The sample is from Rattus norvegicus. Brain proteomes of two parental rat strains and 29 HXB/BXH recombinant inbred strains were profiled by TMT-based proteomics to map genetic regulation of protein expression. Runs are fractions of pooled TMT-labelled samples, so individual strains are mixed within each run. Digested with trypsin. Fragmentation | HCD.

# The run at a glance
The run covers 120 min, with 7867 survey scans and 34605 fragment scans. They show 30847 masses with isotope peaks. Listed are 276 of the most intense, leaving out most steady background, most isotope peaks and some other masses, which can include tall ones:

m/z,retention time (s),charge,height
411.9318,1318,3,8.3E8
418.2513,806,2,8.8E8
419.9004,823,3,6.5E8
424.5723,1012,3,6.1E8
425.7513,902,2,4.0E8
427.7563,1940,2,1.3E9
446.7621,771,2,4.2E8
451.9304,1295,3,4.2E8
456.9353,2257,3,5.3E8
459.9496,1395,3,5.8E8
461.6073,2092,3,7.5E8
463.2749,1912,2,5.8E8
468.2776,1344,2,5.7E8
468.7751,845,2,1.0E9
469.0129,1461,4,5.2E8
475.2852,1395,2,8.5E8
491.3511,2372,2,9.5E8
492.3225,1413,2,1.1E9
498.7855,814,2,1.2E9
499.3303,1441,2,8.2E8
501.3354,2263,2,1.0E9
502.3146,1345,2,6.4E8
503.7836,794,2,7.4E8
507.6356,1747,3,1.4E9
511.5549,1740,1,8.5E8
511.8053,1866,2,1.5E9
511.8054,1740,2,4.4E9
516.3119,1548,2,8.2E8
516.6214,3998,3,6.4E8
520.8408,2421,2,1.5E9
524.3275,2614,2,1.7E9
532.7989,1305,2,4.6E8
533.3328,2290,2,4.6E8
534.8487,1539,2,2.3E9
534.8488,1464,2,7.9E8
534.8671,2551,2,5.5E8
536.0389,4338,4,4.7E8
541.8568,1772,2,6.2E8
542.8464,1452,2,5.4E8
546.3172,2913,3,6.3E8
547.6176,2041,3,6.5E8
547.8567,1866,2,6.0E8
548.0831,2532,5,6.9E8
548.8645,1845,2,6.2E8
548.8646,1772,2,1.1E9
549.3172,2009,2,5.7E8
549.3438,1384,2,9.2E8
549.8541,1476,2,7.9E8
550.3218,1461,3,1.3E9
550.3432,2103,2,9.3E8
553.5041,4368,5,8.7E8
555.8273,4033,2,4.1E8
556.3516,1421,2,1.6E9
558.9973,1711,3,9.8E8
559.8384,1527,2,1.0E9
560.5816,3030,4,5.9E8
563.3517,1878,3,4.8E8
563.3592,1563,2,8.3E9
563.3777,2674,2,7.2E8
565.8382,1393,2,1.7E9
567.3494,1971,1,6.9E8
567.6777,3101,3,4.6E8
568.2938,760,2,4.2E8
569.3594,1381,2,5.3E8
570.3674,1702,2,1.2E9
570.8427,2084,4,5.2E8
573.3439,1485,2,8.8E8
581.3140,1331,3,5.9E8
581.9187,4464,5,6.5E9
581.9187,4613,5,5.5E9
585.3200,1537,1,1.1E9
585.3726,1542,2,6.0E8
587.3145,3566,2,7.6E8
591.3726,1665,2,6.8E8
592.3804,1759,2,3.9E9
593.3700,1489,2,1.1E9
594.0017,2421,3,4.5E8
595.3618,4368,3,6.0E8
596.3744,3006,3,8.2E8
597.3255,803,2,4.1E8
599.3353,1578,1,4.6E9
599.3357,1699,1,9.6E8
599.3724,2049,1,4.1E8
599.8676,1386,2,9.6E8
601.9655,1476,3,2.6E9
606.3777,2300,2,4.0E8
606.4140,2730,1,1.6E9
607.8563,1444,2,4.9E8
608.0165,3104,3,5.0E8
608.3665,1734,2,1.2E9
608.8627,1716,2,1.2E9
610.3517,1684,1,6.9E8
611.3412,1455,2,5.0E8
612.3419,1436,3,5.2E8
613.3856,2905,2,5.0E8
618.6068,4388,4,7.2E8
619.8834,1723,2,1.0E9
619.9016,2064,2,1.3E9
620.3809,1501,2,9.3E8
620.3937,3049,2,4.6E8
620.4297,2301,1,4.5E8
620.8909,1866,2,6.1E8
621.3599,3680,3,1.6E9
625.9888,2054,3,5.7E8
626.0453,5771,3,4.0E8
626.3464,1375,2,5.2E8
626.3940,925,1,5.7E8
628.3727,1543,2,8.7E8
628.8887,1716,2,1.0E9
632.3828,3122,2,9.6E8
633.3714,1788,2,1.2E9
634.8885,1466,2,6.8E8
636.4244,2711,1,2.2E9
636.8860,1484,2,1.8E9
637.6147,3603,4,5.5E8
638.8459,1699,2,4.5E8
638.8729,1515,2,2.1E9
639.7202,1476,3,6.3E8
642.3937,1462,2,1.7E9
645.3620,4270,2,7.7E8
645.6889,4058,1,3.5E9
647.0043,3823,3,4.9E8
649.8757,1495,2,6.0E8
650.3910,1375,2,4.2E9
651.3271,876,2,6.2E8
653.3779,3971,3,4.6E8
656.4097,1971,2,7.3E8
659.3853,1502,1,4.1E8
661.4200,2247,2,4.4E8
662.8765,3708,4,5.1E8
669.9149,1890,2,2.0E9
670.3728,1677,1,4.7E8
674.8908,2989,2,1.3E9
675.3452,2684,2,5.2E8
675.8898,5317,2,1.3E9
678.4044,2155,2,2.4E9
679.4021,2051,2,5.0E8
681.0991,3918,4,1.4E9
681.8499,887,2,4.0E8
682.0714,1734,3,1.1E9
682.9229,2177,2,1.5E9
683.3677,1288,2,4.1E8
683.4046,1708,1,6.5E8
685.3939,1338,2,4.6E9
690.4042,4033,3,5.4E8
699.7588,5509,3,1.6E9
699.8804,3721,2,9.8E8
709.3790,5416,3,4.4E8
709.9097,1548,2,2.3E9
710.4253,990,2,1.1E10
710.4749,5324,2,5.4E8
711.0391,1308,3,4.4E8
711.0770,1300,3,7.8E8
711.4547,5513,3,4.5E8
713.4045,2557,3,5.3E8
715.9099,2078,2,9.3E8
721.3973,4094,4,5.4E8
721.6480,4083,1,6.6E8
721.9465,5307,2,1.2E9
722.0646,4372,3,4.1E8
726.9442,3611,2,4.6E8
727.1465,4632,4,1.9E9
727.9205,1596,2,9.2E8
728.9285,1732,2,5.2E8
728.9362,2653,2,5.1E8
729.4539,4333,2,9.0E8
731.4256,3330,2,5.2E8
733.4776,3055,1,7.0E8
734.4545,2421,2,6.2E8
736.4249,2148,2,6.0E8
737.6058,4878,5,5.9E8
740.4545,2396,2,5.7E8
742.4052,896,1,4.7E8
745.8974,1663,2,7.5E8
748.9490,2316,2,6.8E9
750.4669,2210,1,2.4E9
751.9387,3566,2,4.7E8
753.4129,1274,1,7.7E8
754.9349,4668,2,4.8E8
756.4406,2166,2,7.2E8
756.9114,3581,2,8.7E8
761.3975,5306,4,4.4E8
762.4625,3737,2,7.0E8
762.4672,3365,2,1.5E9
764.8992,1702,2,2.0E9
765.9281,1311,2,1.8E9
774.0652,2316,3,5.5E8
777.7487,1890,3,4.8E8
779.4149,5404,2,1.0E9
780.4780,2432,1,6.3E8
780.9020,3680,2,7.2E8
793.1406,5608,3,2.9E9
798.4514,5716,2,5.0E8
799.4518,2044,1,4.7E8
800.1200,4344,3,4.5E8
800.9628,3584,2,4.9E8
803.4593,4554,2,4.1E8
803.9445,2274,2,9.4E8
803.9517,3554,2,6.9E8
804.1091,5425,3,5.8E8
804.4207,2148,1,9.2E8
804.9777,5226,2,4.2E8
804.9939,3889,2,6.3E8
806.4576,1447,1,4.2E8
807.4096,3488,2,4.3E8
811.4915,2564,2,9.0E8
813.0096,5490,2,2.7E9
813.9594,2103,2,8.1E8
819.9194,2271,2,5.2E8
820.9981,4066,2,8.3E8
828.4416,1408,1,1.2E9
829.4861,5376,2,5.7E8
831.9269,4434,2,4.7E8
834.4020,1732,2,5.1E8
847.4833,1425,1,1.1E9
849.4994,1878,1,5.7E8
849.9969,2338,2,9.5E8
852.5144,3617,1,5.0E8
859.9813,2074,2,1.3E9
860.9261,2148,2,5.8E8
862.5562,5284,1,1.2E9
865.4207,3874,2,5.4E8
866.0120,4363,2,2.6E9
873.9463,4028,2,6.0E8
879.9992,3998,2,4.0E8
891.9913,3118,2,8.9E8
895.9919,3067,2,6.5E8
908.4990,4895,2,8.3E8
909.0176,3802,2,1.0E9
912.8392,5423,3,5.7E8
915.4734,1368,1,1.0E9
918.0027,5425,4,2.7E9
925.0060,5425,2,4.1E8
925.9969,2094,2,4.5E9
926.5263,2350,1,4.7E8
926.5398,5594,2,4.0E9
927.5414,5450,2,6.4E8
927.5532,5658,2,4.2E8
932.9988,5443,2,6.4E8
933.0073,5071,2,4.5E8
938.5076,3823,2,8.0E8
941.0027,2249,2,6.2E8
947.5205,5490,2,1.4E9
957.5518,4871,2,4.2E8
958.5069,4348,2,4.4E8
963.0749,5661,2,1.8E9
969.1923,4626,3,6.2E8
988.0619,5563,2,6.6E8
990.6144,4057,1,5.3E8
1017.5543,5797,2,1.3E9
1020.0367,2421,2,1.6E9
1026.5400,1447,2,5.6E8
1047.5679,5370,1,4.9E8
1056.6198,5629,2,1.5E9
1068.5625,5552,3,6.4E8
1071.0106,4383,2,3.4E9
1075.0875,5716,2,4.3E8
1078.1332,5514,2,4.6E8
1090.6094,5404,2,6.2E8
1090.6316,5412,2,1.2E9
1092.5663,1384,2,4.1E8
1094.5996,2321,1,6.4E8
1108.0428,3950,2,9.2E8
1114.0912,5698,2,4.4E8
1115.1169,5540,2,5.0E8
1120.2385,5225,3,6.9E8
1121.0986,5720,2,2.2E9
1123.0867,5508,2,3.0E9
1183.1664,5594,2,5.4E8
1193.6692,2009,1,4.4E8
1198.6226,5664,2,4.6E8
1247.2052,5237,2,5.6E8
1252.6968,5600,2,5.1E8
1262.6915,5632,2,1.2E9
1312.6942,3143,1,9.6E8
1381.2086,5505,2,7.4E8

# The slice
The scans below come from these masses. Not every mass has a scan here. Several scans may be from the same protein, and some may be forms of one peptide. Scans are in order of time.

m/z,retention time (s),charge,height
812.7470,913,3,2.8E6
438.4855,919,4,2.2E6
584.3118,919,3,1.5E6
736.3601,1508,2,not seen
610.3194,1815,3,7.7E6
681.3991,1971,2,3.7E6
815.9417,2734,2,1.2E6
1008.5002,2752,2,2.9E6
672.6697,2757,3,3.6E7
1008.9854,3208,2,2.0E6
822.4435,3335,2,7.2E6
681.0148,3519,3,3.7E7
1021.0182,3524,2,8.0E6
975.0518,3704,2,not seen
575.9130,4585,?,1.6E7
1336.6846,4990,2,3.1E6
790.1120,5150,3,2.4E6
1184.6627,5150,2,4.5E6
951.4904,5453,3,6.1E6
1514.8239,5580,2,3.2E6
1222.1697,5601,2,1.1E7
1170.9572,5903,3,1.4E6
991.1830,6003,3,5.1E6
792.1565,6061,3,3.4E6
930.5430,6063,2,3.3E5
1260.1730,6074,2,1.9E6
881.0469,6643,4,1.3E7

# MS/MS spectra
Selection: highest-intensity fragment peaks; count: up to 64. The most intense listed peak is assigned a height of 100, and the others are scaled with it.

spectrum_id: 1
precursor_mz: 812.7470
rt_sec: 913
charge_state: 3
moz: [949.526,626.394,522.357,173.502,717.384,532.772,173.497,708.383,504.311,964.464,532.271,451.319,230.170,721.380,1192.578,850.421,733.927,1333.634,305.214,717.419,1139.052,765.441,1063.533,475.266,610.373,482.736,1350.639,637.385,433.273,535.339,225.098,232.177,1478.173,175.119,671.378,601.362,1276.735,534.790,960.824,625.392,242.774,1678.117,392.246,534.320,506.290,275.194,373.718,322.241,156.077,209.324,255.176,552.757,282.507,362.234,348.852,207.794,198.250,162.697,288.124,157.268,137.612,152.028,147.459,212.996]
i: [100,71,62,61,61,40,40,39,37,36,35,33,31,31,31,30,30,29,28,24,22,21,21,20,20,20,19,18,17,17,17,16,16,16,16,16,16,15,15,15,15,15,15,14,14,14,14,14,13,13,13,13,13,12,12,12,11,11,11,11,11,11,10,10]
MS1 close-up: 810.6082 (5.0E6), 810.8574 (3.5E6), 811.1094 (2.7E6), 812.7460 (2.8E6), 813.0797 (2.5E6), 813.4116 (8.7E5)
Fragment matches: 305.214 [cleaved tag]; 392.246 [b1]; 451.319 [y1]; 475.266 [y6^2+]; 506.290 [b2]; 522.357 [y2]; 534.790 [y7-H2O^2+]; 637.385 [y3]; 721.380 [b4]; 765.441 [y4]; 850.421 [b5]; 949.526 [y6]; 964.464 [b6]; 1063.533 [b7]; 1192.578 [b8]; 1350.639 [b10]
Peptide: [TMTpro]-SNSQENVEASHPSQDAK[TMTpro] [confident]
Source protein: Amyloid-beta A4 precursor protein-binding family A member 1 (Apba1, O35430)

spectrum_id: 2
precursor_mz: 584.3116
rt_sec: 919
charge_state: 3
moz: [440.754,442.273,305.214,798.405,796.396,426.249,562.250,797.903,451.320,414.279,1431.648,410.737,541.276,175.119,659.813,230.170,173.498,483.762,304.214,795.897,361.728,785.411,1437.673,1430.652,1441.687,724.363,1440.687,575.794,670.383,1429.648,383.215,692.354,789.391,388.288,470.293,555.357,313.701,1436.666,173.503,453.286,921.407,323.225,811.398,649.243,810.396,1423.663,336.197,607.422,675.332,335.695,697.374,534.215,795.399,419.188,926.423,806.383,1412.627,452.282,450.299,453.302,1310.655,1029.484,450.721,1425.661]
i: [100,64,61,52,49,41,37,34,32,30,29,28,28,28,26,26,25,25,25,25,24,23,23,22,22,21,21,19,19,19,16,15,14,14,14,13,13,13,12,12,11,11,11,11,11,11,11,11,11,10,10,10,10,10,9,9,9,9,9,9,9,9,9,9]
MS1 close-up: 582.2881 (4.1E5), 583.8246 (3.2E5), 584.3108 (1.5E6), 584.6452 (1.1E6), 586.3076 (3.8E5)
Fragment matches: 304.214 [y2^2+]; 305.214 [cleaved tag]; 335.695 [b3^2+]; 361.728 [y3^2+]; 414.279 [a1]; 426.249 [y4^2+]; 442.273 [b1]; 450.721 [b5^2+]; 451.320 [y1]; 483.762 [y5^2+]; 541.276 [y6^2+]; 555.357 [b2]; 607.422 [y2]; 670.383 [b3]; 785.411 [b4]; 1029.484 [b6]
Peptide: [TMTpro]-HLDDDEDRK[TMTpro] [confident]
Source protein: Protein CASC3 (Casc3, Q8K3X0)

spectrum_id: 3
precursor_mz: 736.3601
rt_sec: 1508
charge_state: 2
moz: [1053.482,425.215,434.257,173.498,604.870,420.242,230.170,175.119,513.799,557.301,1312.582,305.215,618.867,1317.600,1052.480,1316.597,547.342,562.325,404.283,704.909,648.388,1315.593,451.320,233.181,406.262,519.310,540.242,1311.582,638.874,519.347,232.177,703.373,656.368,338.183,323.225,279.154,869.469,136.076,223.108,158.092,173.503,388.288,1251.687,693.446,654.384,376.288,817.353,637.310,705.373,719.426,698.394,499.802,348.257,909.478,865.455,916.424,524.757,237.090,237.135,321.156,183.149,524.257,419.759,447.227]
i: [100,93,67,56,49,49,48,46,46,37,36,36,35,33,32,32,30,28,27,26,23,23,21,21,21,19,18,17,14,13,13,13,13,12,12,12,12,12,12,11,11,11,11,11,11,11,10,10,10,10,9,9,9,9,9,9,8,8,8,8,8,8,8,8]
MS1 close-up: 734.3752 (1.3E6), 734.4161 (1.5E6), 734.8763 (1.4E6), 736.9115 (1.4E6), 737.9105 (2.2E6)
Fragment matches: 136.076 [Imm-Y]; 158.092 [y1-NH3]; 175.119 [y1]; 305.215 [cleaved tag]; 321.156 [y2-NH3]; 338.183 [y2]; 420.242 [b1]; 425.215 [y3]; 524.257 [b6^2+]; 524.757 [b6^2+ iso1]; 540.242 [y4]; 557.301 [b2]; 656.368 [b3]; 1052.480 [y8]
Peptide: [TMTpro]-DHVFEDSYR [confident]
Source protein: E3 ubiquitin-protein ligase HUWE1 (Huwe1, P51593)

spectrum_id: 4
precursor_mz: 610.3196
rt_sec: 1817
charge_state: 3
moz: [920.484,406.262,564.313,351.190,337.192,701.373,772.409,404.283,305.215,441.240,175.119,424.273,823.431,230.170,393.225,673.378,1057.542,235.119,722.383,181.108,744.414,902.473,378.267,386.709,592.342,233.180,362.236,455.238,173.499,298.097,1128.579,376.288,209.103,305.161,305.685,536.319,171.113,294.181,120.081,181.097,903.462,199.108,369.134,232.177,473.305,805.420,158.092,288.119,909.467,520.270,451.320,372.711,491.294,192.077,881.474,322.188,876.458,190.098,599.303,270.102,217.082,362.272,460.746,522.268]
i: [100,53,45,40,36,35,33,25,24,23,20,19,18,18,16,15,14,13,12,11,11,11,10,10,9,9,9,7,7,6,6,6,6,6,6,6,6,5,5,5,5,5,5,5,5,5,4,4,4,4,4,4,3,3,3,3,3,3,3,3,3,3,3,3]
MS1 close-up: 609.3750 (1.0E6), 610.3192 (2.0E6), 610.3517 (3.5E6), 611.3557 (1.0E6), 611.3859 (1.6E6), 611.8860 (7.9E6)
Fragment matches: 120.081 [Imm-F]; 158.092 [y1-NH3]; 171.113 [int PT-CO]; 175.119 [y1]; 181.097 [int PT-H2O]; 181.108 [int HA-CO]; 199.108 [int PT]; 209.103 [int HA]; 217.082 [int SE]; 235.119 [int HP]; 270.102 [int C[Carbamidomethyl]H-CO]; 288.119 [int SEA]; 298.097 [int C[Carbamidomethyl]H]; 305.161 [y2-NH3]; 305.215 [cleaved tag]; 322.188 [y2]; 351.190 [b3^2+]; 369.134 [int C[Carbamidomethyl]HA]; 376.288 [a1]; 386.709 [b4^2+]; 393.225 [y3]; 404.283 [b1]; 455.238 [b5^2+]; 460.746 [y8^2+]; 520.270 [y9-H2O^2+]; 522.268 [y4]; 536.319 [a2]; 564.313 [b2]; 599.303 [int PTLSEA]; 673.378 [a3]; 701.373 [b3]; 722.383 [y6]; 744.414 [a4]; 772.409 [b4]; 805.420 [y7-H2O]; 823.431 [y7]; 881.474 [a5]; 902.473 [y8-H2O]; 903.462 [y8-NH3]; 909.467 [b5]; 920.484 [y8]; 1057.542 [y9]; 1128.579 [y10]
Peptide: [TMTpro]-VC[Carbamidomethyl]HAHPTLSEAFR [confident]
Source protein: Dihydrolipoyl dehydrogenase, mitochondrial (Dld, Q6P6R2)

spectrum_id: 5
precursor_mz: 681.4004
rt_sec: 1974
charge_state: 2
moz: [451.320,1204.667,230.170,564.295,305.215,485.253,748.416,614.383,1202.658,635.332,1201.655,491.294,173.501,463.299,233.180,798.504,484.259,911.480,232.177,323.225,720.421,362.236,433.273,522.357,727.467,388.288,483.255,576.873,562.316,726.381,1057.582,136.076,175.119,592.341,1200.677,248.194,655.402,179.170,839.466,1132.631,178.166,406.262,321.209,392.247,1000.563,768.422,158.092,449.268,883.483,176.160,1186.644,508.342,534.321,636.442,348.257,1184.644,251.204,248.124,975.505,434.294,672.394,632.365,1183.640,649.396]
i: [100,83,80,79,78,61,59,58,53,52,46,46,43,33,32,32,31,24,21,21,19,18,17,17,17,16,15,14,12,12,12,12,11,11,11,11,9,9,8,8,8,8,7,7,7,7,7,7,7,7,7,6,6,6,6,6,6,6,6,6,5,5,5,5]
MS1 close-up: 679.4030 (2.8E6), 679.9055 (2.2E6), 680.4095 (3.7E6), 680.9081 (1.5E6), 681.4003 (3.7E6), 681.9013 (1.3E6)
Fragment matches: 136.076 [Imm-Y]; 305.215 [cleaved tag]; 362.236 [b1]; 434.294 [y1-NH3]; 449.268 [b2]; 451.320 [y1]; 564.295 [b3]; 614.383 [y2]; 635.332 [b4]; 672.394 [precursor-H2O^2+]; 720.421 [a5]; 727.467 [y3]; 748.416 [b5]; 798.504 [y4]; 883.483 [a6]; 911.480 [b6]; 1000.563 [y6]
Peptide: [TMTpro]-GSDALYK[TMTpro] [confident]
Source protein: Interferon-induced GTP-binding protein Mx2 (Mx2, P18589) (or a close relative)

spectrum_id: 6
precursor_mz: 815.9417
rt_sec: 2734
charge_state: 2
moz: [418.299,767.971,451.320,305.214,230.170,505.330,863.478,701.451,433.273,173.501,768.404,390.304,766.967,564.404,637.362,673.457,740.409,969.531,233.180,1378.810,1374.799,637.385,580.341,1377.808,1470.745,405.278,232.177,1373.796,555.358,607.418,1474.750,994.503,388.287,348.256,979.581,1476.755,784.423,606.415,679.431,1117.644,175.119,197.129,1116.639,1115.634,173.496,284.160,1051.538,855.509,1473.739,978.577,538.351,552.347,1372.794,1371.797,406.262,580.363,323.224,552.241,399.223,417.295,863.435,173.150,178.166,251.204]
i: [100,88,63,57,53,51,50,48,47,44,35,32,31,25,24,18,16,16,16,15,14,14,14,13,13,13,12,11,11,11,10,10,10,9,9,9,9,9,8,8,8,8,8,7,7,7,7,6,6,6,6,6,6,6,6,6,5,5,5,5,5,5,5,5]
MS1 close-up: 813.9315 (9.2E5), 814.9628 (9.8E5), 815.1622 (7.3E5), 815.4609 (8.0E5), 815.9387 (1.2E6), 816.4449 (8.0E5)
Fragment matches: 305.214 [cleaved tag]; 405.278 [a1]; 433.273 [b1]; 451.320 [y1]; 552.347 [a2]; 580.341 [b2]; 580.363 [y2]; 637.362 [b3]; 637.385 [y3]; 740.409 [a4]; 768.404 [b4]; 863.478 [y5]; 994.503 [b6]
Peptide: [TMTpro]-QFGMPEGEK[TMTpro] [confident]
Source protein: TBC1 domain family member 9B (Tbc1d9b, F1LRL4)

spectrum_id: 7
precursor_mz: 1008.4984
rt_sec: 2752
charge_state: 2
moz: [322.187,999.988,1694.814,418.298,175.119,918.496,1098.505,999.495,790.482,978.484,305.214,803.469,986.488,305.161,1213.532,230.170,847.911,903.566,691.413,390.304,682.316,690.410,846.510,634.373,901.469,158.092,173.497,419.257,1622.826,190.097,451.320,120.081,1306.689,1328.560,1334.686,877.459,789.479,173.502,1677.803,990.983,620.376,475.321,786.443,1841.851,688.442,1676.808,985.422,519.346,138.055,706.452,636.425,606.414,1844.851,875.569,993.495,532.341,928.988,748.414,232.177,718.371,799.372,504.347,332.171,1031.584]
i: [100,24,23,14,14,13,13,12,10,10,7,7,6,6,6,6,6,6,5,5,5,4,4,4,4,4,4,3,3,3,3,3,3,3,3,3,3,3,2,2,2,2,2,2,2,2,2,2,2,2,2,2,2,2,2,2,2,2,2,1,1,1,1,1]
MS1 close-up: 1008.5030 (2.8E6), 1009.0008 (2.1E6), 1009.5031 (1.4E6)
Fragment matches: 120.081 [Imm-F]; 158.092 [y1-NH3]; 175.119 [y1]; 305.161 [y2-NH3]; 305.214 [cleaved tag]; 322.187 [y2]; 419.257 [b1]; 504.347 [a2]; 532.341 [b2]; 682.316 [y6]; 688.442 [b3]; 718.371 [b10^2+]; 786.443 [b4-NH3]; 799.372 [y14^2+]; 803.469 [b4]; 847.911 [b13^2+]; 901.469 [b5-NH3]; 918.496 [b5]; 985.422 [y9]; 999.495 [precursor-H2O^2+]; 999.988 [precursor-NH3^2+]; 1031.584 [b6]; 1098.505 [y10]; 1213.532 [y11]; 1306.689 [a9]; 1328.560 [y12]; 1334.686 [b9]; 1676.808 [b13-H2O]; 1677.803 [b13-H2O iso1]; 1694.814 [b13]
Peptide: [TMTpro]-NLRDDISSETSGDFR [confident]
Source protein: Annexin A3 (Anxa3, P14669)

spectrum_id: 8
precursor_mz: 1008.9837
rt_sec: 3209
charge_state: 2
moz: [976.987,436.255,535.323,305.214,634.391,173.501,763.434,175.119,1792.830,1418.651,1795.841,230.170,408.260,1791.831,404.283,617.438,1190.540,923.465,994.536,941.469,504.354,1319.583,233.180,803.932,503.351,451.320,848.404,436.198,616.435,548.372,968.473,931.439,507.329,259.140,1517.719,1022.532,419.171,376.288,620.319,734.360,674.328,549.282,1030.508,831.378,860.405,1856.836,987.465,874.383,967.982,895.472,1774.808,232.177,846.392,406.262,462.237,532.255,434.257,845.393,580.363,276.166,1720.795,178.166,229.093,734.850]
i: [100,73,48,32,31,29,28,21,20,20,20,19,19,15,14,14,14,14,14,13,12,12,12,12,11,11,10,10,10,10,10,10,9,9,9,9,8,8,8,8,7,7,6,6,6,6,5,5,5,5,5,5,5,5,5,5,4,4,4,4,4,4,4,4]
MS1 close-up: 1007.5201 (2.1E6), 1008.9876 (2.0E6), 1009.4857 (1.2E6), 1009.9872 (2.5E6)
Fragment matches: 175.119 [y1]; 259.140 [y2-NH3]; 276.166 [y2]; 305.214 [cleaved tag]; 408.260 [a1]; 419.171 [y3-NH3]; 436.198 [y3]; 436.255 [b1]; 507.329 [a2]; 532.255 [y4-NH3]; 535.323 [b2]; 549.282 [y4]; 620.319 [y5]; 634.391 [b3]; 734.360 [y6]; 763.434 [b4]; 831.378 [y7-NH3]; 848.404 [y7]; 895.472 [a5]; 923.465 [b5]; 931.439 [y8-CH4SO]; 976.987 [precursor-CH4SO^2+]; 994.536 [a6]; 1022.532 [b6]; 1030.508 [y9-CH4SO]; 1190.540 [y10-CH4SO]; 1319.583 [y11-CH4SO]; 1418.651 [y12-CH4SO]; 1517.719 [y13-CH4SO]
Peptide: [TMTpro]-MVVEC[Carbamidomethyl]VM[Oxidation]NNAIC[Carbamidomethyl]TR [confident]
Source protein: Fatty acid-binding protein 5 (Fabp5, P55053)

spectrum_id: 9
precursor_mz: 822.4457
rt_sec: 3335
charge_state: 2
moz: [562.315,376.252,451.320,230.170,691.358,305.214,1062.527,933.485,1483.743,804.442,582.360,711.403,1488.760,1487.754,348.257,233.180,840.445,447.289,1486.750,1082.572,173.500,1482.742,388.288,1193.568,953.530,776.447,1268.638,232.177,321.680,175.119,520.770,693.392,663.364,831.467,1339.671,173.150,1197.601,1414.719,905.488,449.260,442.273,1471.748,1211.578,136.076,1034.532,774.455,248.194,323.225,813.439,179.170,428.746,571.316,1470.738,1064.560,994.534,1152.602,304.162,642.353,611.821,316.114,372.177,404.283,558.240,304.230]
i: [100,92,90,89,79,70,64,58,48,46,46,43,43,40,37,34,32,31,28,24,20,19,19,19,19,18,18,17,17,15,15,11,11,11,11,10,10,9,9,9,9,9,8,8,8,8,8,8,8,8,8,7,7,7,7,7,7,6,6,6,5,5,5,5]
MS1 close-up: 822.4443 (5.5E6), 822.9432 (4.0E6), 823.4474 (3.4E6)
Fragment matches: 305.214 [cleaved tag]; 316.114 [int ADE]; 348.257 [a1]; 372.177 [int ELE]; 376.252 [b1]; 447.289 [b2]; 451.320 [y1]; 562.315 [b3]; 582.360 [y2]; 663.364 [a4]; 691.358 [b4]; 693.392 [y3-H2O]; 711.403 [y3]; 776.447 [a5]; 804.442 [b5]; 813.439 [precursor-H2O^2+]; 840.445 [y4]; 905.488 [a6]; 933.485 [b6]; 953.530 [y5]; 1034.532 [a7]; 1062.527 [b7]; 1064.560 [y6-H2O]; 1082.572 [y6]; 1193.568 [b8]; 1197.601 [y7]; 1268.638 [y8]
Peptide: [TMTpro]-AADELEEMK[TMTpro] [confident]
Source protein: Transcription elongation factor A protein-like 1 (Tceal1, Q5PPP3)

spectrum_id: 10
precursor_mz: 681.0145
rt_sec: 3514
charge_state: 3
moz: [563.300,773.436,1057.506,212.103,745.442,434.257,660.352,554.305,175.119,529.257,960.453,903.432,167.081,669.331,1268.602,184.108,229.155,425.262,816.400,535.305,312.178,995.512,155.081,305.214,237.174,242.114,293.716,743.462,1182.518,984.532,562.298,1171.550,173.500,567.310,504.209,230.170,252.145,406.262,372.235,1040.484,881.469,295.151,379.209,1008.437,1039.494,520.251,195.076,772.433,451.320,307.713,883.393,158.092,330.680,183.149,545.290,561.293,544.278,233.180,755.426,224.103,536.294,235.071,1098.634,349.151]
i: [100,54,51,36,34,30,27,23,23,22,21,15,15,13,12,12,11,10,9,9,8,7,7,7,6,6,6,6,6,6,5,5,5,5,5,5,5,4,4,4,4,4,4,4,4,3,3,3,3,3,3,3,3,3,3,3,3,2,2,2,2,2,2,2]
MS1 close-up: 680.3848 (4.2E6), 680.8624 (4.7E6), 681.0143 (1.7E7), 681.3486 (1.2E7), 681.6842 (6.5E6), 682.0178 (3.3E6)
Fragment matches: 155.081 [int PG]; 158.092 [y1-NH3]; 175.119 [y1]; 184.108 [int PN-CO]; 212.103 [int PN]; 224.103 [int PGS-H2O]; 242.114 [int PGS]; 295.151 [y2-NH3]; 305.214 [cleaved tag]; 312.178 [y2]; 406.262 [a1]; 425.262 [y3]; 434.257 [b1]; 504.209 [int PGSFD]; 520.251 [y9-H2O^2+]; 529.257 [y9^2+]; 535.305 [a2]; 536.294 [y4-H2O]; 545.290 [b2-H2O]; 554.305 [y4]; 563.300 [b2]; 660.352 [b3]; 669.331 [y5]; 745.442 [a4]; 755.426 [b4-H2O]; 773.436 [b4]; 816.400 [y6]; 903.432 [y7]; 960.453 [y8]; 984.532 [b6]; 1039.494 [y9-H2O]; 1040.484 [y9-NH3]; 1057.506 [y9]; 1171.550 [y10]; 1268.602 [y11]
Peptide: [TMTpro]-EEPLPNPGSFDELHR [confident]
Source protein: Mitochondrial import receptor subunit TOM40B (Tomm40l, A4F267)

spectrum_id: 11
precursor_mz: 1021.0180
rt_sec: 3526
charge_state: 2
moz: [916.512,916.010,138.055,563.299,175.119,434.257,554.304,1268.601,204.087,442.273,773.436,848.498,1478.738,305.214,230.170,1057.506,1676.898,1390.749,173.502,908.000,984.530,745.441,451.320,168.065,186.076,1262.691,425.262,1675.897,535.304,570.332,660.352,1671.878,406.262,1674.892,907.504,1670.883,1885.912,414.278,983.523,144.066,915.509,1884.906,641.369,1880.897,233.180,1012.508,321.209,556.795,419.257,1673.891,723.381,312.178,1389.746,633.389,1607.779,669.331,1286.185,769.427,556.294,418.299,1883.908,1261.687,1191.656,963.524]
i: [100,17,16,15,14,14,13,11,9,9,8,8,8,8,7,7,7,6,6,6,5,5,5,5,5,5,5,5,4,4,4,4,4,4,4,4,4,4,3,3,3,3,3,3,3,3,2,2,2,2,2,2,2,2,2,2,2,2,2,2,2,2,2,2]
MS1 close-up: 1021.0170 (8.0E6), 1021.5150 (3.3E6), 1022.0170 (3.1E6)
Same neutral mass as scan 10, in a different charge state and at about the same time. Shared peaks include scan 10's b6, y1, y2, y3, y4, y5, y9 and y11.
Fragment matches: 175.119 [y1]; 305.214 [cleaved tag]; 312.178 [y2]; 406.262 [a1]; 425.262 [y3]; 434.257 [b1]; 535.304 [a2]; 554.304 [y4]; 563.299 [b2]; 660.352 [b3]; 669.331 [y5]; 745.441 [a4]; 773.436 [b4]; 984.530 [b6]; 1012.508 [precursor-NH3^2+]; 1057.506 [y9]; 1268.601 [y11]; 1478.738 [y13]; 1607.779 [y14]
Peptide: [TMTpro]-EEPLPNPGSFDELHR [confident]
Source protein: Mitochondrial import receptor subunit TOM40B (Tomm40l, A4F267)

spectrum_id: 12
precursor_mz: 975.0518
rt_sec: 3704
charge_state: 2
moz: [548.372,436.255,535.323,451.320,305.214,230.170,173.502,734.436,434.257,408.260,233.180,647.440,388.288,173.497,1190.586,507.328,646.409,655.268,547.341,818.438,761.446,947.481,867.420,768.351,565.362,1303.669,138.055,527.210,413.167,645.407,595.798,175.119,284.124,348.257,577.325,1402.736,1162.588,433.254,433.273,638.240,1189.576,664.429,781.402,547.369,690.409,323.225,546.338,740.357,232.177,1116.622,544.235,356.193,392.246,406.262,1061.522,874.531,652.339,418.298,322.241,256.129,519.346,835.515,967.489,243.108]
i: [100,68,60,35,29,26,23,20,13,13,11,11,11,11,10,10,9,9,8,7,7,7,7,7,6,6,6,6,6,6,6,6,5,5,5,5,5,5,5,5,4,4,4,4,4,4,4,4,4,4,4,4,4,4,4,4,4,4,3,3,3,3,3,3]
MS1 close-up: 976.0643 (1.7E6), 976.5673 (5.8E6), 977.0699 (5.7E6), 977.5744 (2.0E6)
Fragment matches: 243.108 [int NQ]; 284.124 [int PGE]; 305.214 [cleaved tag]; 356.193 [int NQL]; 408.260 [a1]; 413.167 [int PGEE]; 436.255 [b1]; 451.320 [y1]; 507.328 [a2]; 527.210 [int PGEEN]; 535.323 [b2]; 548.372 [y2]; 647.440 [y3]; 655.268 [int PGEENQ]; 818.438 [b5]; 947.481 [b6]; 1061.522 [b7]; 1189.576 [b8]
Peptide: [TMTpro]-MVPGEENQLVPK[TMTpro] [confident]
Source protein: Ubiquitin carboxyl-terminal hydrolase 47 (Usp47, A0A8I6A571)

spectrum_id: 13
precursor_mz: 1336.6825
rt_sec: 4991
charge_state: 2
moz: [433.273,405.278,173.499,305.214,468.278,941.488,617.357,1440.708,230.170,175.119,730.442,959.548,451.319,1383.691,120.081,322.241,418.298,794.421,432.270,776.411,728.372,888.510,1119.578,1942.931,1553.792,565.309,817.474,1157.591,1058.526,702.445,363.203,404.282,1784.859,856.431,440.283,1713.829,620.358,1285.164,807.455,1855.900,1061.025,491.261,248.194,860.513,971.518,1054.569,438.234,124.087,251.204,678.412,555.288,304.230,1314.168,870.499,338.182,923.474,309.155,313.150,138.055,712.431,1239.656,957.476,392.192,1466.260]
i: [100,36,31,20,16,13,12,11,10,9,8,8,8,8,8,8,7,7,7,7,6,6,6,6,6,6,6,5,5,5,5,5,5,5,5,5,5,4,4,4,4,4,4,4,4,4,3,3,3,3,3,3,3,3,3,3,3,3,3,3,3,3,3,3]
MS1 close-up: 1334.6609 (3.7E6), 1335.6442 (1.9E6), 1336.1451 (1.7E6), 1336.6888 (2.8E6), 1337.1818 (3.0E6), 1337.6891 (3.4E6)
Fragment matches: 175.119 [y1]; 305.214 [cleaved tag]; 338.182 [y2]; 405.278 [a1]; 433.273 [b1]; 491.261 [y4-NH3]; 565.309 [y5]; 617.357 [b3]; 702.445 [a4]; 712.431 [b4-H2O]; 728.372 [y6]; 730.442 [b4]; 817.474 [b5]; 856.431 [y7]; 860.513 [a6]; 870.499 [b6-H2O]; 888.510 [b6]; 957.476 [y8]; 959.548 [b7]; 1058.526 [y9]; 1119.578 [b8]; 1157.591 [y10]; 1383.691 [y12]; 1440.708 [y13]; 1553.792 [y14]; 1713.829 [y15]; 1784.859 [y16]; 1855.900 [y17]; 1942.931 [y18]
Peptide: [TMTpro]-QPSLSAAC[Carbamidomethyl]LGPEVTTQYGGLYR [confident]
Source protein: Acylamino-acid-releasing enzyme (Apeh, P13676)

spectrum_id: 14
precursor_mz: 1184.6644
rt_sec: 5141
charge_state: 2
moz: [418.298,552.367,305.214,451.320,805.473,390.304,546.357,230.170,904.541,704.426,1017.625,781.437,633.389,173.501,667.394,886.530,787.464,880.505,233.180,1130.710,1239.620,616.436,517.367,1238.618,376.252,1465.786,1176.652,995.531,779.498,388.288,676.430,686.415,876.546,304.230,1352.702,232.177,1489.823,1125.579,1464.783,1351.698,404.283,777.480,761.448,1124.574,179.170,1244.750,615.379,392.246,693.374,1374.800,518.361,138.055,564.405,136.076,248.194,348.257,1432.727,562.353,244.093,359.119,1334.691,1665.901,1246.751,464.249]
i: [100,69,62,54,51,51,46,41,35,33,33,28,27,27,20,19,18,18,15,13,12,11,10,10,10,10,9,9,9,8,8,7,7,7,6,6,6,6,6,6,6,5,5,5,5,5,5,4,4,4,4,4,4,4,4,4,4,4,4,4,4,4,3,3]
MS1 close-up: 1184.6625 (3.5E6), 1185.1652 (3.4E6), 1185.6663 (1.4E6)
Fragment matches: 244.093 [int NE]; 305.214 [cleaved tag]; 359.119 [int NED]; 390.304 [a1]; 418.298 [b1]; 451.320 [y1]; 518.361 [a2]; 546.357 [b2]; 552.367 [y2]; 615.379 [b3-H2O]; 633.389 [b3]; 667.394 [y3]; 676.430 [a4]; 686.415 [b4-H2O]; 704.426 [b4]; 777.480 [a5]; 781.437 [y4]; 787.464 [b5-H2O]; 805.473 [b5]; 876.546 [a6]; 880.505 [y5]; 886.530 [b6-H2O]; 904.541 [b6]; 995.531 [y6]; 1017.625 [b7]; 1124.574 [y7]; 1125.579 [y7 iso1]; 1130.710 [b8]; 1238.618 [y8]; 1239.620 [y8 iso1]; 1244.750 [b9]; 1351.698 [y9]; 1352.702 [y9 iso1]; 1464.783 [y10]; 1465.786 [y10 iso1]
Peptide: [TMTpro]-IQSATVLLNEDVNDTK[TMTpro] [confident]
Source protein: F-box protein 22 (Fbxo22, Q32Q88)

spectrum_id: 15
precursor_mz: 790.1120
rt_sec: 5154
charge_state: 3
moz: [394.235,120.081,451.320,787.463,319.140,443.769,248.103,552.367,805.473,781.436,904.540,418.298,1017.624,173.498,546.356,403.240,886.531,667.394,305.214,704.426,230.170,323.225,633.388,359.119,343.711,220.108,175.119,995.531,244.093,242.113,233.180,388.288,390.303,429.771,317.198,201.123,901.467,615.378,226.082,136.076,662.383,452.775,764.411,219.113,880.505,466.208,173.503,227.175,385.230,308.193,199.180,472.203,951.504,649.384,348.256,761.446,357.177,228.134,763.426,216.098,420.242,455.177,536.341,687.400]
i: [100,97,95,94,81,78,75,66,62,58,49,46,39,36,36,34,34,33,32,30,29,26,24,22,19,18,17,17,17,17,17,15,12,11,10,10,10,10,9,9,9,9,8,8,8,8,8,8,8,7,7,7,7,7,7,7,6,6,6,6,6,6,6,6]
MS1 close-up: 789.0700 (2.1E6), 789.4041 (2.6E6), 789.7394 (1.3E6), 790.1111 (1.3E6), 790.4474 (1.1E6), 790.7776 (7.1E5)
The same neutral mass as scan 14, in a different charge state and at about the same time. Recurring here: scan 14's b6, b7, y1, y2, y3, y4, y5 and y6.
Fragment matches: 199.180 [int LL-CO]; 201.123 [int TV]; 216.098 [int QS]; 226.082 [int NE-H2O]; 227.175 [int LL]; 228.134 [int LN]; 244.093 [int NE]; 305.214 [cleaved tag]; 357.177 [int LNE]; 359.119 [int NED]; 390.303 [a1]; 418.298 [b1]; 451.320 [y1]; 472.203 [int LNED]; 546.356 [b2]; 552.367 [y2]; 615.378 [b3-H2O]; 633.388 [b3]; 649.384 [y3-H2O]; 667.394 [y3]; 687.400 [b4-NH3]; 704.426 [b4]; 763.426 [y4-H2O]; 764.411 [y4-NH3]; 781.436 [y4]; 787.463 [b5-H2O]; 805.473 [b5]; 880.505 [y5]; 886.531 [b6-H2O]; 904.540 [b6]; 995.531 [y6]; 1017.624 [b7]
Peptide: [TMTpro]-IQSATVLLNEDVNDTK[TMTpro] [confident]
Source protein: F-box protein 22 (Fbxo22, Q32Q88)

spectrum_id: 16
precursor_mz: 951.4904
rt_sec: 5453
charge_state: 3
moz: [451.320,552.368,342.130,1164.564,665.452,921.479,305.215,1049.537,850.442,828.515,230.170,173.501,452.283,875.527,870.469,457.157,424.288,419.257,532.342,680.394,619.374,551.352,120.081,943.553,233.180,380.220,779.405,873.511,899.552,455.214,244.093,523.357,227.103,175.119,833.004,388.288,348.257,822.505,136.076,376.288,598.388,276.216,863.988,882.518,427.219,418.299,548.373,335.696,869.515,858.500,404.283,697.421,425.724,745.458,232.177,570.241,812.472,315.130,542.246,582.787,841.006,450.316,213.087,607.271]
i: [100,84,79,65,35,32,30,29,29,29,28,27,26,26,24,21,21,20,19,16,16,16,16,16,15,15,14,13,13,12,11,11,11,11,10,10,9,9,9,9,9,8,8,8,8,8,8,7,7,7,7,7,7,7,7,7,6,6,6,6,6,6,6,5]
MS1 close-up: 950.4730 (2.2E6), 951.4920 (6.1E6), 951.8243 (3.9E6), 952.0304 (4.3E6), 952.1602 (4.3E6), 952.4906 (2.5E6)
Fragment matches: 120.081 [Imm-F]; 136.076 [Imm-Y]; 213.087 [int DP]; 227.103 [int PE]; 244.093 [int QD]; 305.215 [cleaved tag]; 315.130 [int AQD]; 342.130 [int DPE]; 419.257 [b1]; 451.320 [y1]; 455.214 [int PEDL]; 457.157 [int DPED]; 532.342 [b2]; 542.246 [int PEDLS]; 552.368 [y2]; 619.374 [b3]; 665.452 [y3]; 779.405 [b4]; 828.515 [y4]; 850.442 [b5]; 882.518 [y5-NH3]; 899.552 [y5]; 921.479 [b6]; 1049.537 [b7]; 1164.564 [b8]
Peptide: [TMTpro]-NISC[Carbamidomethyl]AAQDPEDLSTFAYITK[TMTpro] [confident]
Source protein: Ankyrin repeat and sterile alpha motif domain containing 1B (Anks1b, A0A8I5Y9Y6)

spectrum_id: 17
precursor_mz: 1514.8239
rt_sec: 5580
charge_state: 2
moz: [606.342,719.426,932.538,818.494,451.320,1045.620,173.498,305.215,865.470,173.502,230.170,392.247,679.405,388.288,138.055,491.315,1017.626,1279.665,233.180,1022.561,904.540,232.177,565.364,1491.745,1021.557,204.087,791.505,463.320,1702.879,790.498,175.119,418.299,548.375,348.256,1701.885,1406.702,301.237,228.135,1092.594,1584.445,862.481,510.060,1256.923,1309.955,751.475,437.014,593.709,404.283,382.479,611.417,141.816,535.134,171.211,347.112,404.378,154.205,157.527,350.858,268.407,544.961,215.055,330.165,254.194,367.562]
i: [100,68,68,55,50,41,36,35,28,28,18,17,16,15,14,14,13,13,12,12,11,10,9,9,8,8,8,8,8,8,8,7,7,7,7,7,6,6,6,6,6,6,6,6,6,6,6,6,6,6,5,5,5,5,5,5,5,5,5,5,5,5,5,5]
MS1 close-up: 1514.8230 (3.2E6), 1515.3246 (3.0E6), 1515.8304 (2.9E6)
Fragment matches: 228.135 [int NL]; 305.215 [cleaved tag]; 392.247 [b1]; 451.320 [y1]; 463.320 [a2]; 491.315 [b2]; 565.364 [y2]; 606.342 [b3]; 679.405 [y3]; 719.426 [b4]; 790.498 [a5]; 818.494 [b5]; 865.470 [y5]; 904.540 [a6]; 932.538 [b6]; 1017.626 [a7]; 1021.557 [y7]; 1045.620 [b7]; 1092.594 [y8]
Peptide: [TMTpro]-SVDLVNLPSVPLPDGEAGVGENNK[TMTpro] [confident]
Source protein: Interferon-induced GTP-binding protein Mx2 (Mx2, P18589) (or a close relative)

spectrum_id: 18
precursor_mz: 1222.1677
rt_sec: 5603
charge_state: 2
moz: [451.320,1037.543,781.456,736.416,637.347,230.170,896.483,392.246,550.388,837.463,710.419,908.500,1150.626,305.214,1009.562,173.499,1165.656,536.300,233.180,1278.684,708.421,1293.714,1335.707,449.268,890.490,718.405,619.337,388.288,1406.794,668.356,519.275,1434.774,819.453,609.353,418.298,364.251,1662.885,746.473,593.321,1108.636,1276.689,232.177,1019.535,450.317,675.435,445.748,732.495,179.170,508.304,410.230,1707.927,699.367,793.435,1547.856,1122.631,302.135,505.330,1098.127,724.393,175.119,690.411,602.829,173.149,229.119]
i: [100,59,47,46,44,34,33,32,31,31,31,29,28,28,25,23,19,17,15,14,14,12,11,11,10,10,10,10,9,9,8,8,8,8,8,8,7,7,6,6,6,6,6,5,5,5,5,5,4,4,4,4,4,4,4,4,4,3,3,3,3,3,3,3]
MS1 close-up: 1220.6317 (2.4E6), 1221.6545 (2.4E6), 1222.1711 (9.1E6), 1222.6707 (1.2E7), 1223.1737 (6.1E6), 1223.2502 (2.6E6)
Fragment matches: 229.119 [int ID]; 302.135 [int TAE]; 305.214 [cleaved tag]; 364.251 [a1]; 392.246 [b1]; 449.268 [b2]; 451.320 [y1]; 508.304 [a3]; 536.300 [b3]; 550.388 [y2]; 609.353 [a4]; 619.337 [b4-H2O]; 637.347 [b4]; 708.421 [a5]; 710.419 [y3]; 718.405 [b5-H2O]; 736.416 [b5]; 781.456 [y4]; 819.453 [b6-H2O]; 837.463 [b6]; 890.490 [b7-H2O]; 896.483 [y5]; 908.500 [b7]; 1009.562 [y6]; 1019.535 [b8-H2O]; 1037.543 [b8]; 1108.636 [y7]; 1122.631 [a9]; 1150.626 [b9]; 1165.656 [y8]; 1276.689 [y9-NH3]; 1278.684 [b10]; 1293.714 [y9]; 1335.707 [b11]; 1406.794 [y10]; 1434.774 [b12]; 1547.856 [b13]; 1662.885 [b14]; 1707.927 [y13]
Peptide: [TMTpro]-SGSTVTAEIQGVIDAC[Carbamidomethyl]VK[TMTpro] [confident]
Source protein: AP-3 complex subunit mu-2 (Ap3m2, P53678)

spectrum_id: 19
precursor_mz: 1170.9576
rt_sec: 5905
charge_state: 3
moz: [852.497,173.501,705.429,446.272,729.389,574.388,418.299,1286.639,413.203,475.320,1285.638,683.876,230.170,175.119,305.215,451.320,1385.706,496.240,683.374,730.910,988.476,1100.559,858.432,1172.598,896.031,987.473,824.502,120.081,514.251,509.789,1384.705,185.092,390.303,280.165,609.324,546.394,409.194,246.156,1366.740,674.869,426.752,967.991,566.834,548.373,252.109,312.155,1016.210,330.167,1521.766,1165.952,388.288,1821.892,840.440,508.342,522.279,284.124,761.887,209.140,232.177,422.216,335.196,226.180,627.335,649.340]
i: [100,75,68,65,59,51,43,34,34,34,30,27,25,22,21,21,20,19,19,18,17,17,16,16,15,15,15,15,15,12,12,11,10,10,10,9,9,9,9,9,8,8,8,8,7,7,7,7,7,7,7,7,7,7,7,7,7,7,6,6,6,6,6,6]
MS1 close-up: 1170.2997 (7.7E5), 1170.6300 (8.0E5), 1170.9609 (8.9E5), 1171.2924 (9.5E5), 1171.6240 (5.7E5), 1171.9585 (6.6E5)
Fragment matches: 120.081 [Imm-F]; 175.119 [y1]; 185.092 [int PS]; 246.156 [y2]; 252.109 [int NH]; 284.124 [int PAD]; 305.215 [cleaved tag]; 312.155 [int LDT-H2O]; 330.167 [int LDT]; 390.303 [a1]; 413.203 [int PSLD]; 418.299 [b1]; 422.216 [int HVNA]; 446.272 [y4]; 475.320 [b2]; 514.251 [int PSLDT]; 546.394 [a3]; 574.388 [b3]; 627.335 [int PSLDTL]; 705.429 [b4]; 729.389 [y7]; 824.502 [a5]; 852.497 [b5]; 858.432 [y8]; 987.473 [y9]; 988.476 [y9 iso1]; 1100.559 [y10]; 1172.598 [y22-H2O^2+]; 1285.638 [y12]; 1286.639 [y12 iso1]; 1384.705 [y13]; 1521.766 [y14]
Peptide: [TMTpro]-LGVMFPSLDTLVLANNHVNAIEEPADSLAR [confident]
Source protein: Tubulin-specific chaperone cofactor E-like protein (Tbcel, Q5PQJ7)

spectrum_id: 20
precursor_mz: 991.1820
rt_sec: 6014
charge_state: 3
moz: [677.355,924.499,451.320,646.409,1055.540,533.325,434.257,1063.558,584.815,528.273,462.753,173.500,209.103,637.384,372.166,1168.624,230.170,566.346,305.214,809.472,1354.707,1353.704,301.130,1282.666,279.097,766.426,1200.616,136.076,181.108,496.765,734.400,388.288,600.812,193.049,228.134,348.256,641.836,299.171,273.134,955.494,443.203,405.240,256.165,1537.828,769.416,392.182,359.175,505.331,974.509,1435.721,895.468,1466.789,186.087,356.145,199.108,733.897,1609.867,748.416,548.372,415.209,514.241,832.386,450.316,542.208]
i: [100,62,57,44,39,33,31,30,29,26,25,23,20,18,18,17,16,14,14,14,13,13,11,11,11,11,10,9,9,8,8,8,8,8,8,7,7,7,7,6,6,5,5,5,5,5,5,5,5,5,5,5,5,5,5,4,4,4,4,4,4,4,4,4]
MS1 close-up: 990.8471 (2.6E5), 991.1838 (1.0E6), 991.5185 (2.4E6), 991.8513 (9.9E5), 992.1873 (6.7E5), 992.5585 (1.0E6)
Fragment matches: 136.076 [Imm-Y]; 181.108 [int HA-CO]; 186.087 [int NA]; 209.103 [int HA]; 228.134 [int LN]; 256.165 [int ALA]; 273.134 [int YH-CO]; 279.097 [int YD]; 299.171 [int LNA]; 301.130 [int YH]; 305.214 [cleaved tag]; 356.145 [int PEE]; 359.175 [int MLN]; 372.166 [int AYH]; 392.182 [int IYD]; 434.257 [b1]; 443.203 [int AAYH]; 451.320 [y1]; 496.765 [y6^2+]; 505.331 [a2]; 533.325 [b2]; 542.208 [int PEEAD]; 566.346 [y2]; 600.812 [y8^2+]; 637.384 [y3]; 646.409 [b3]; 748.416 [y4-H2O]; 766.426 [y4]; 809.472 [b4]; 895.468 [y5]; 924.499 [b5]; 974.509 [y6-H2O]; 1055.540 [b6]; 1063.558 [y7]; 1168.624 [b7]; 1200.616 [y8]; 1282.666 [b8]; 1353.704 [b9]; 1354.707 [b9 iso1]; 1466.789 [b10]; 1537.828 [b11]
Peptide: [TMTpro]-EVIYDMLNALAAYHAPEEADK[TMTpro] [confident]
Source protein: E3 ubiquitin-protein ligase HUWE1 (Huwe1, P51593)

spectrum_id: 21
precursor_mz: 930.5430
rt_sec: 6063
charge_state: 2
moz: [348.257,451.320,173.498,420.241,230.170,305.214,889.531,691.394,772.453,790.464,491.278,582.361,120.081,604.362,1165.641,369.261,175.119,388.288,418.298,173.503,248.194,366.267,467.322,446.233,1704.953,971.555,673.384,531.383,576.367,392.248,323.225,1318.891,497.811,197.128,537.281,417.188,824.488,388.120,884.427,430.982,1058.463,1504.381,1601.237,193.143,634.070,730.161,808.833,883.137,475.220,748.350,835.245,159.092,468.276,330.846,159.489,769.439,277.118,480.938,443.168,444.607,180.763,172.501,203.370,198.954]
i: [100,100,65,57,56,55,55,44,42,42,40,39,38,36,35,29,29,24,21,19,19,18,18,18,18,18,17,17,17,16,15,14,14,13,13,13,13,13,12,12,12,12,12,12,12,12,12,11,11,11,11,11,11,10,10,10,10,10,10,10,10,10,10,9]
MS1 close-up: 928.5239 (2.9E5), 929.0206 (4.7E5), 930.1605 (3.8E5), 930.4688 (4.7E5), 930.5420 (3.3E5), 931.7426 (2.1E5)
Fragment matches: 120.081 [Imm-F]; 277.118 [int FE]; 305.214 [cleaved tag]; 392.248 [a1]; 420.241 [b1]; 451.320 [y1]; 491.278 [b2]; 576.367 [a3]; 582.361 [y2]; 604.362 [b3]; 673.384 [b4-H2O]; 691.394 [b4]; 772.453 [b5-H2O]; 790.464 [b5]; 824.488 [y4]; 889.531 [b6]; 971.555 [y5]; 1165.641 [b8]
Peptide: [TMTpro]-DALSVVFEIMK[TMTpro] [confident]
Source protein: Small ribosomal subunit protein mS27 (Mrps27, D4A3E8)

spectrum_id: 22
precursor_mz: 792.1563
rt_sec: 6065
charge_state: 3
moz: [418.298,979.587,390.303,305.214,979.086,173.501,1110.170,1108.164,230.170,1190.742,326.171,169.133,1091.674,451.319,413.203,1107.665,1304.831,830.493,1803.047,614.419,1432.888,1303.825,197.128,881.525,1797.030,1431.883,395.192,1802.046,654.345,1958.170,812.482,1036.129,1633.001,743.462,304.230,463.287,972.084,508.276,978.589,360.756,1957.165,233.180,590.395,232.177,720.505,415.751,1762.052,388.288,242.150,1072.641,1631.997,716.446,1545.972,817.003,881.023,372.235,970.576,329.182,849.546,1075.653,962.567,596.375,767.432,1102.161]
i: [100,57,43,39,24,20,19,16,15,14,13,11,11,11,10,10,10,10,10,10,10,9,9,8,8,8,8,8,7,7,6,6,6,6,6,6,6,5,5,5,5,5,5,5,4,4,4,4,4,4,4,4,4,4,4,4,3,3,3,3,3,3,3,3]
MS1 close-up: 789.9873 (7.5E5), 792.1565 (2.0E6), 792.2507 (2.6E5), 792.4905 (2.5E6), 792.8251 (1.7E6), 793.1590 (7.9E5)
Fragment matches: 169.133 [int PV-CO]; 197.128 [int PV]; 242.150 [int IQ]; 305.214 [cleaved tag]; 326.171 [int PVE]; 329.182 [int SIQ]; 360.756 [y3^2+]; 390.303 [a1]; 413.203 [int PVES]; 418.298 [b1]; 451.319 [y1]; 590.395 [y2-NH3]; 614.419 [b3]; 654.345 [int PVESIQ]; 716.446 [y9^2+]; 720.505 [y3]; 743.462 [b4]; 812.482 [b5-H2O]; 830.493 [b5]; 849.546 [y4]; 881.023 [y12^2+]; 962.567 [b14^2+]; 970.576 [y14-NH3^2+]; 978.589 [y5]; 979.086 [y14^2+]; 1091.674 [y6]; 1190.742 [y7]; 1303.825 [y8]; 1304.831 [y8 iso1]; 1431.883 [y9]; 1432.888 [y9 iso1]; 1631.997 [y11]; 1633.001 [y11 iso1]; 1957.165 [y14]; 1958.170 [y14 iso1]
Peptide: [TMTpro]-LPVESIQIVLEELRK[TMTpro] [confident]
Source protein: Vacuolar protein-sorting-associated protein 25 (Vps25, P0C0A1)

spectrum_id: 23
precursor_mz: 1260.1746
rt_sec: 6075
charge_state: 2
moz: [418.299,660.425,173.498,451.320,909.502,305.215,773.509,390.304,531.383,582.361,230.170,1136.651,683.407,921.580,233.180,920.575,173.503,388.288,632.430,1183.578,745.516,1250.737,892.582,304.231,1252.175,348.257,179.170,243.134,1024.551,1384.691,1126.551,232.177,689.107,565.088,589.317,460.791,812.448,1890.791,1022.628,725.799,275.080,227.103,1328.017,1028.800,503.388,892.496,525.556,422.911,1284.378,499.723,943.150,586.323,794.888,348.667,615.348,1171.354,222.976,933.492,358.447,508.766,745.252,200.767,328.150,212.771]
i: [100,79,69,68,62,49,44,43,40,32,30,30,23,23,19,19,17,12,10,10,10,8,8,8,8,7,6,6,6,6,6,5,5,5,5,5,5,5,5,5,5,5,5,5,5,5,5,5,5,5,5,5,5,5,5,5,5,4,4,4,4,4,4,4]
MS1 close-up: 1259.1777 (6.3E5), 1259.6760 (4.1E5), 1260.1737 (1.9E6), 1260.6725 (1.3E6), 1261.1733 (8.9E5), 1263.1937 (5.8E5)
Fragment matches: 227.103 [int PE]; 243.134 [int LE]; 275.080 [int C[Carbamidomethyl]N]; 305.215 [cleaved tag]; 328.150 [int PET]; 390.304 [a1]; 418.299 [b1]; 451.320 [y1]; 503.388 [a2]; 531.383 [b2]; 582.361 [y2]; 632.430 [a3]; 660.425 [b3]; 683.407 [y3]; 745.516 [a4]; 773.509 [b4]; 812.448 [y4]; 892.582 [a5]; 909.502 [y5]; 920.575 [b5]; 1136.651 [b7]; 1183.578 [y7]
Peptide: [TMTpro]-LLELFTDLSC[Carbamidomethyl]NPETMK[TMTpro] [confident]
Source protein: BRO1 domain-containing protein BROX (Brox, Q4V8K5)

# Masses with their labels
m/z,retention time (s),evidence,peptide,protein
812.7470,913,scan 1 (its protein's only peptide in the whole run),[TMTpro]-SNSQENVEASHPSQDAK[TMTpro],Apba1 (rests on one peptide)
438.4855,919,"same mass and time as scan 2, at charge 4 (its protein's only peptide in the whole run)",[TMTpro]-HLDDDEDRK[TMTpro],Casc3 (rests on one peptide)
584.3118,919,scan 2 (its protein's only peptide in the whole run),[TMTpro]-HLDDDEDRK[TMTpro],Casc3 (rests on one peptide)
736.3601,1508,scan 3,[TMTpro]-DHVFEDSYR,Huwe1
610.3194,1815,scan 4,[TMTpro]-VC[Carbamidomethyl]HAHPTLSEAFR,Dld
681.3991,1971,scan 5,[TMTpro]-GSDALYK[TMTpro],Mx2 (or a close relative)
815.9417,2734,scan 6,[TMTpro]-QFGMPEGEK[TMTpro],Tbc1d9b
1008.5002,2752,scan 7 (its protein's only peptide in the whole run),[TMTpro]-NLRDDISSETSGDFR,Anxa3 (rests on one peptide)
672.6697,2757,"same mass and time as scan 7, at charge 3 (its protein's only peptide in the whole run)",[TMTpro]-NLRDDISSETSGDFR,Anxa3 (rests on one peptide)
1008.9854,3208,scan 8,[TMTpro]-MVVEC[Carbamidomethyl]VM[Oxidation]NNAIC[Carbamidomethyl]TR,Fabp5
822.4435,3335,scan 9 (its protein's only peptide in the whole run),[TMTpro]-AADELEEMK[TMTpro],Tceal1 (rests on one peptide)
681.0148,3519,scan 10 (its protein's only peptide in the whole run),[TMTpro]-EEPLPNPGSFDELHR,Tomm40l (rests on one peptide)
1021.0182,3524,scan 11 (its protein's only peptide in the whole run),[TMTpro]-EEPLPNPGSFDELHR,Tomm40l (rests on one peptide)
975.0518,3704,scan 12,[TMTpro]-MVPGEENQLVPK[TMTpro],Usp47
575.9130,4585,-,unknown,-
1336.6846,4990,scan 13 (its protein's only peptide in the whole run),[TMTpro]-QPSLSAAC[Carbamidomethyl]LGPEVTTQYGGLYR,Apeh (rests on one peptide)
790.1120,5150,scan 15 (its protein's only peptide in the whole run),[TMTpro]-IQSATVLLNEDVNDTK[TMTpro],Fbxo22 (rests on one peptide)
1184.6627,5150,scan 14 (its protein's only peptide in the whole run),[TMTpro]-IQSATVLLNEDVNDTK[TMTpro],Fbxo22 (rests on one peptide)
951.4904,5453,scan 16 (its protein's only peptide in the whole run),[TMTpro]-NISC[Carbamidomethyl]AAQDPEDLSTFAYITK[TMTpro],Anks1b (rests on one peptide)
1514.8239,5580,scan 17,[TMTpro]-SVDLVNLPSVPLPDGEAGVGENNK[TMTpro],Mx2 (or a close relative)
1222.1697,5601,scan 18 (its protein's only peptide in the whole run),[TMTpro]-SGSTVTAEIQGVIDAC[Carbamidomethyl]VK[TMTpro],Ap3m2 (rests on one peptide)
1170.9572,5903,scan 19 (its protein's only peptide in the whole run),[TMTpro]-LGVMFPSLDTLVLANNHVNAIEEPADSLAR,Tbcel (rests on one peptide)
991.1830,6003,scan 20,[TMTpro]-EVIYDMLNALAAYHAPEEADK[TMTpro],Huwe1
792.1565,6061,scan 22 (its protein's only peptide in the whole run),[TMTpro]-LPVESIQIVLEELRK[TMTpro],Vps25 (rests on one peptide)
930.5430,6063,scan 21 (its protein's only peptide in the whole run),[TMTpro]-DALSVVFEIMK[TMTpro],Mrps27 (rests on one peptide)
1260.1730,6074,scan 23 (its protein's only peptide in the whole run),[TMTpro]-LLELFTDLSC[Carbamidomethyl]NPETMK[TMTpro],Brox (rests on one peptide)
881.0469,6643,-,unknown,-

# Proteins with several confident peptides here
- Scans 3 and 20: 2 peptides of E3 ubiquitin-protein ligase HUWE1 (Huwe1, P51593). These scans cover residues 2020-2040 and 4104-4112 of its 4454 residues.
- Scans 5 and 17: 2 peptides of Interferon-induced GTP-binding protein Mx2 (Mx2, P18589). These scans cover residues 10-33 and 423-429 of its 659 residues. Each could also come from a close relative.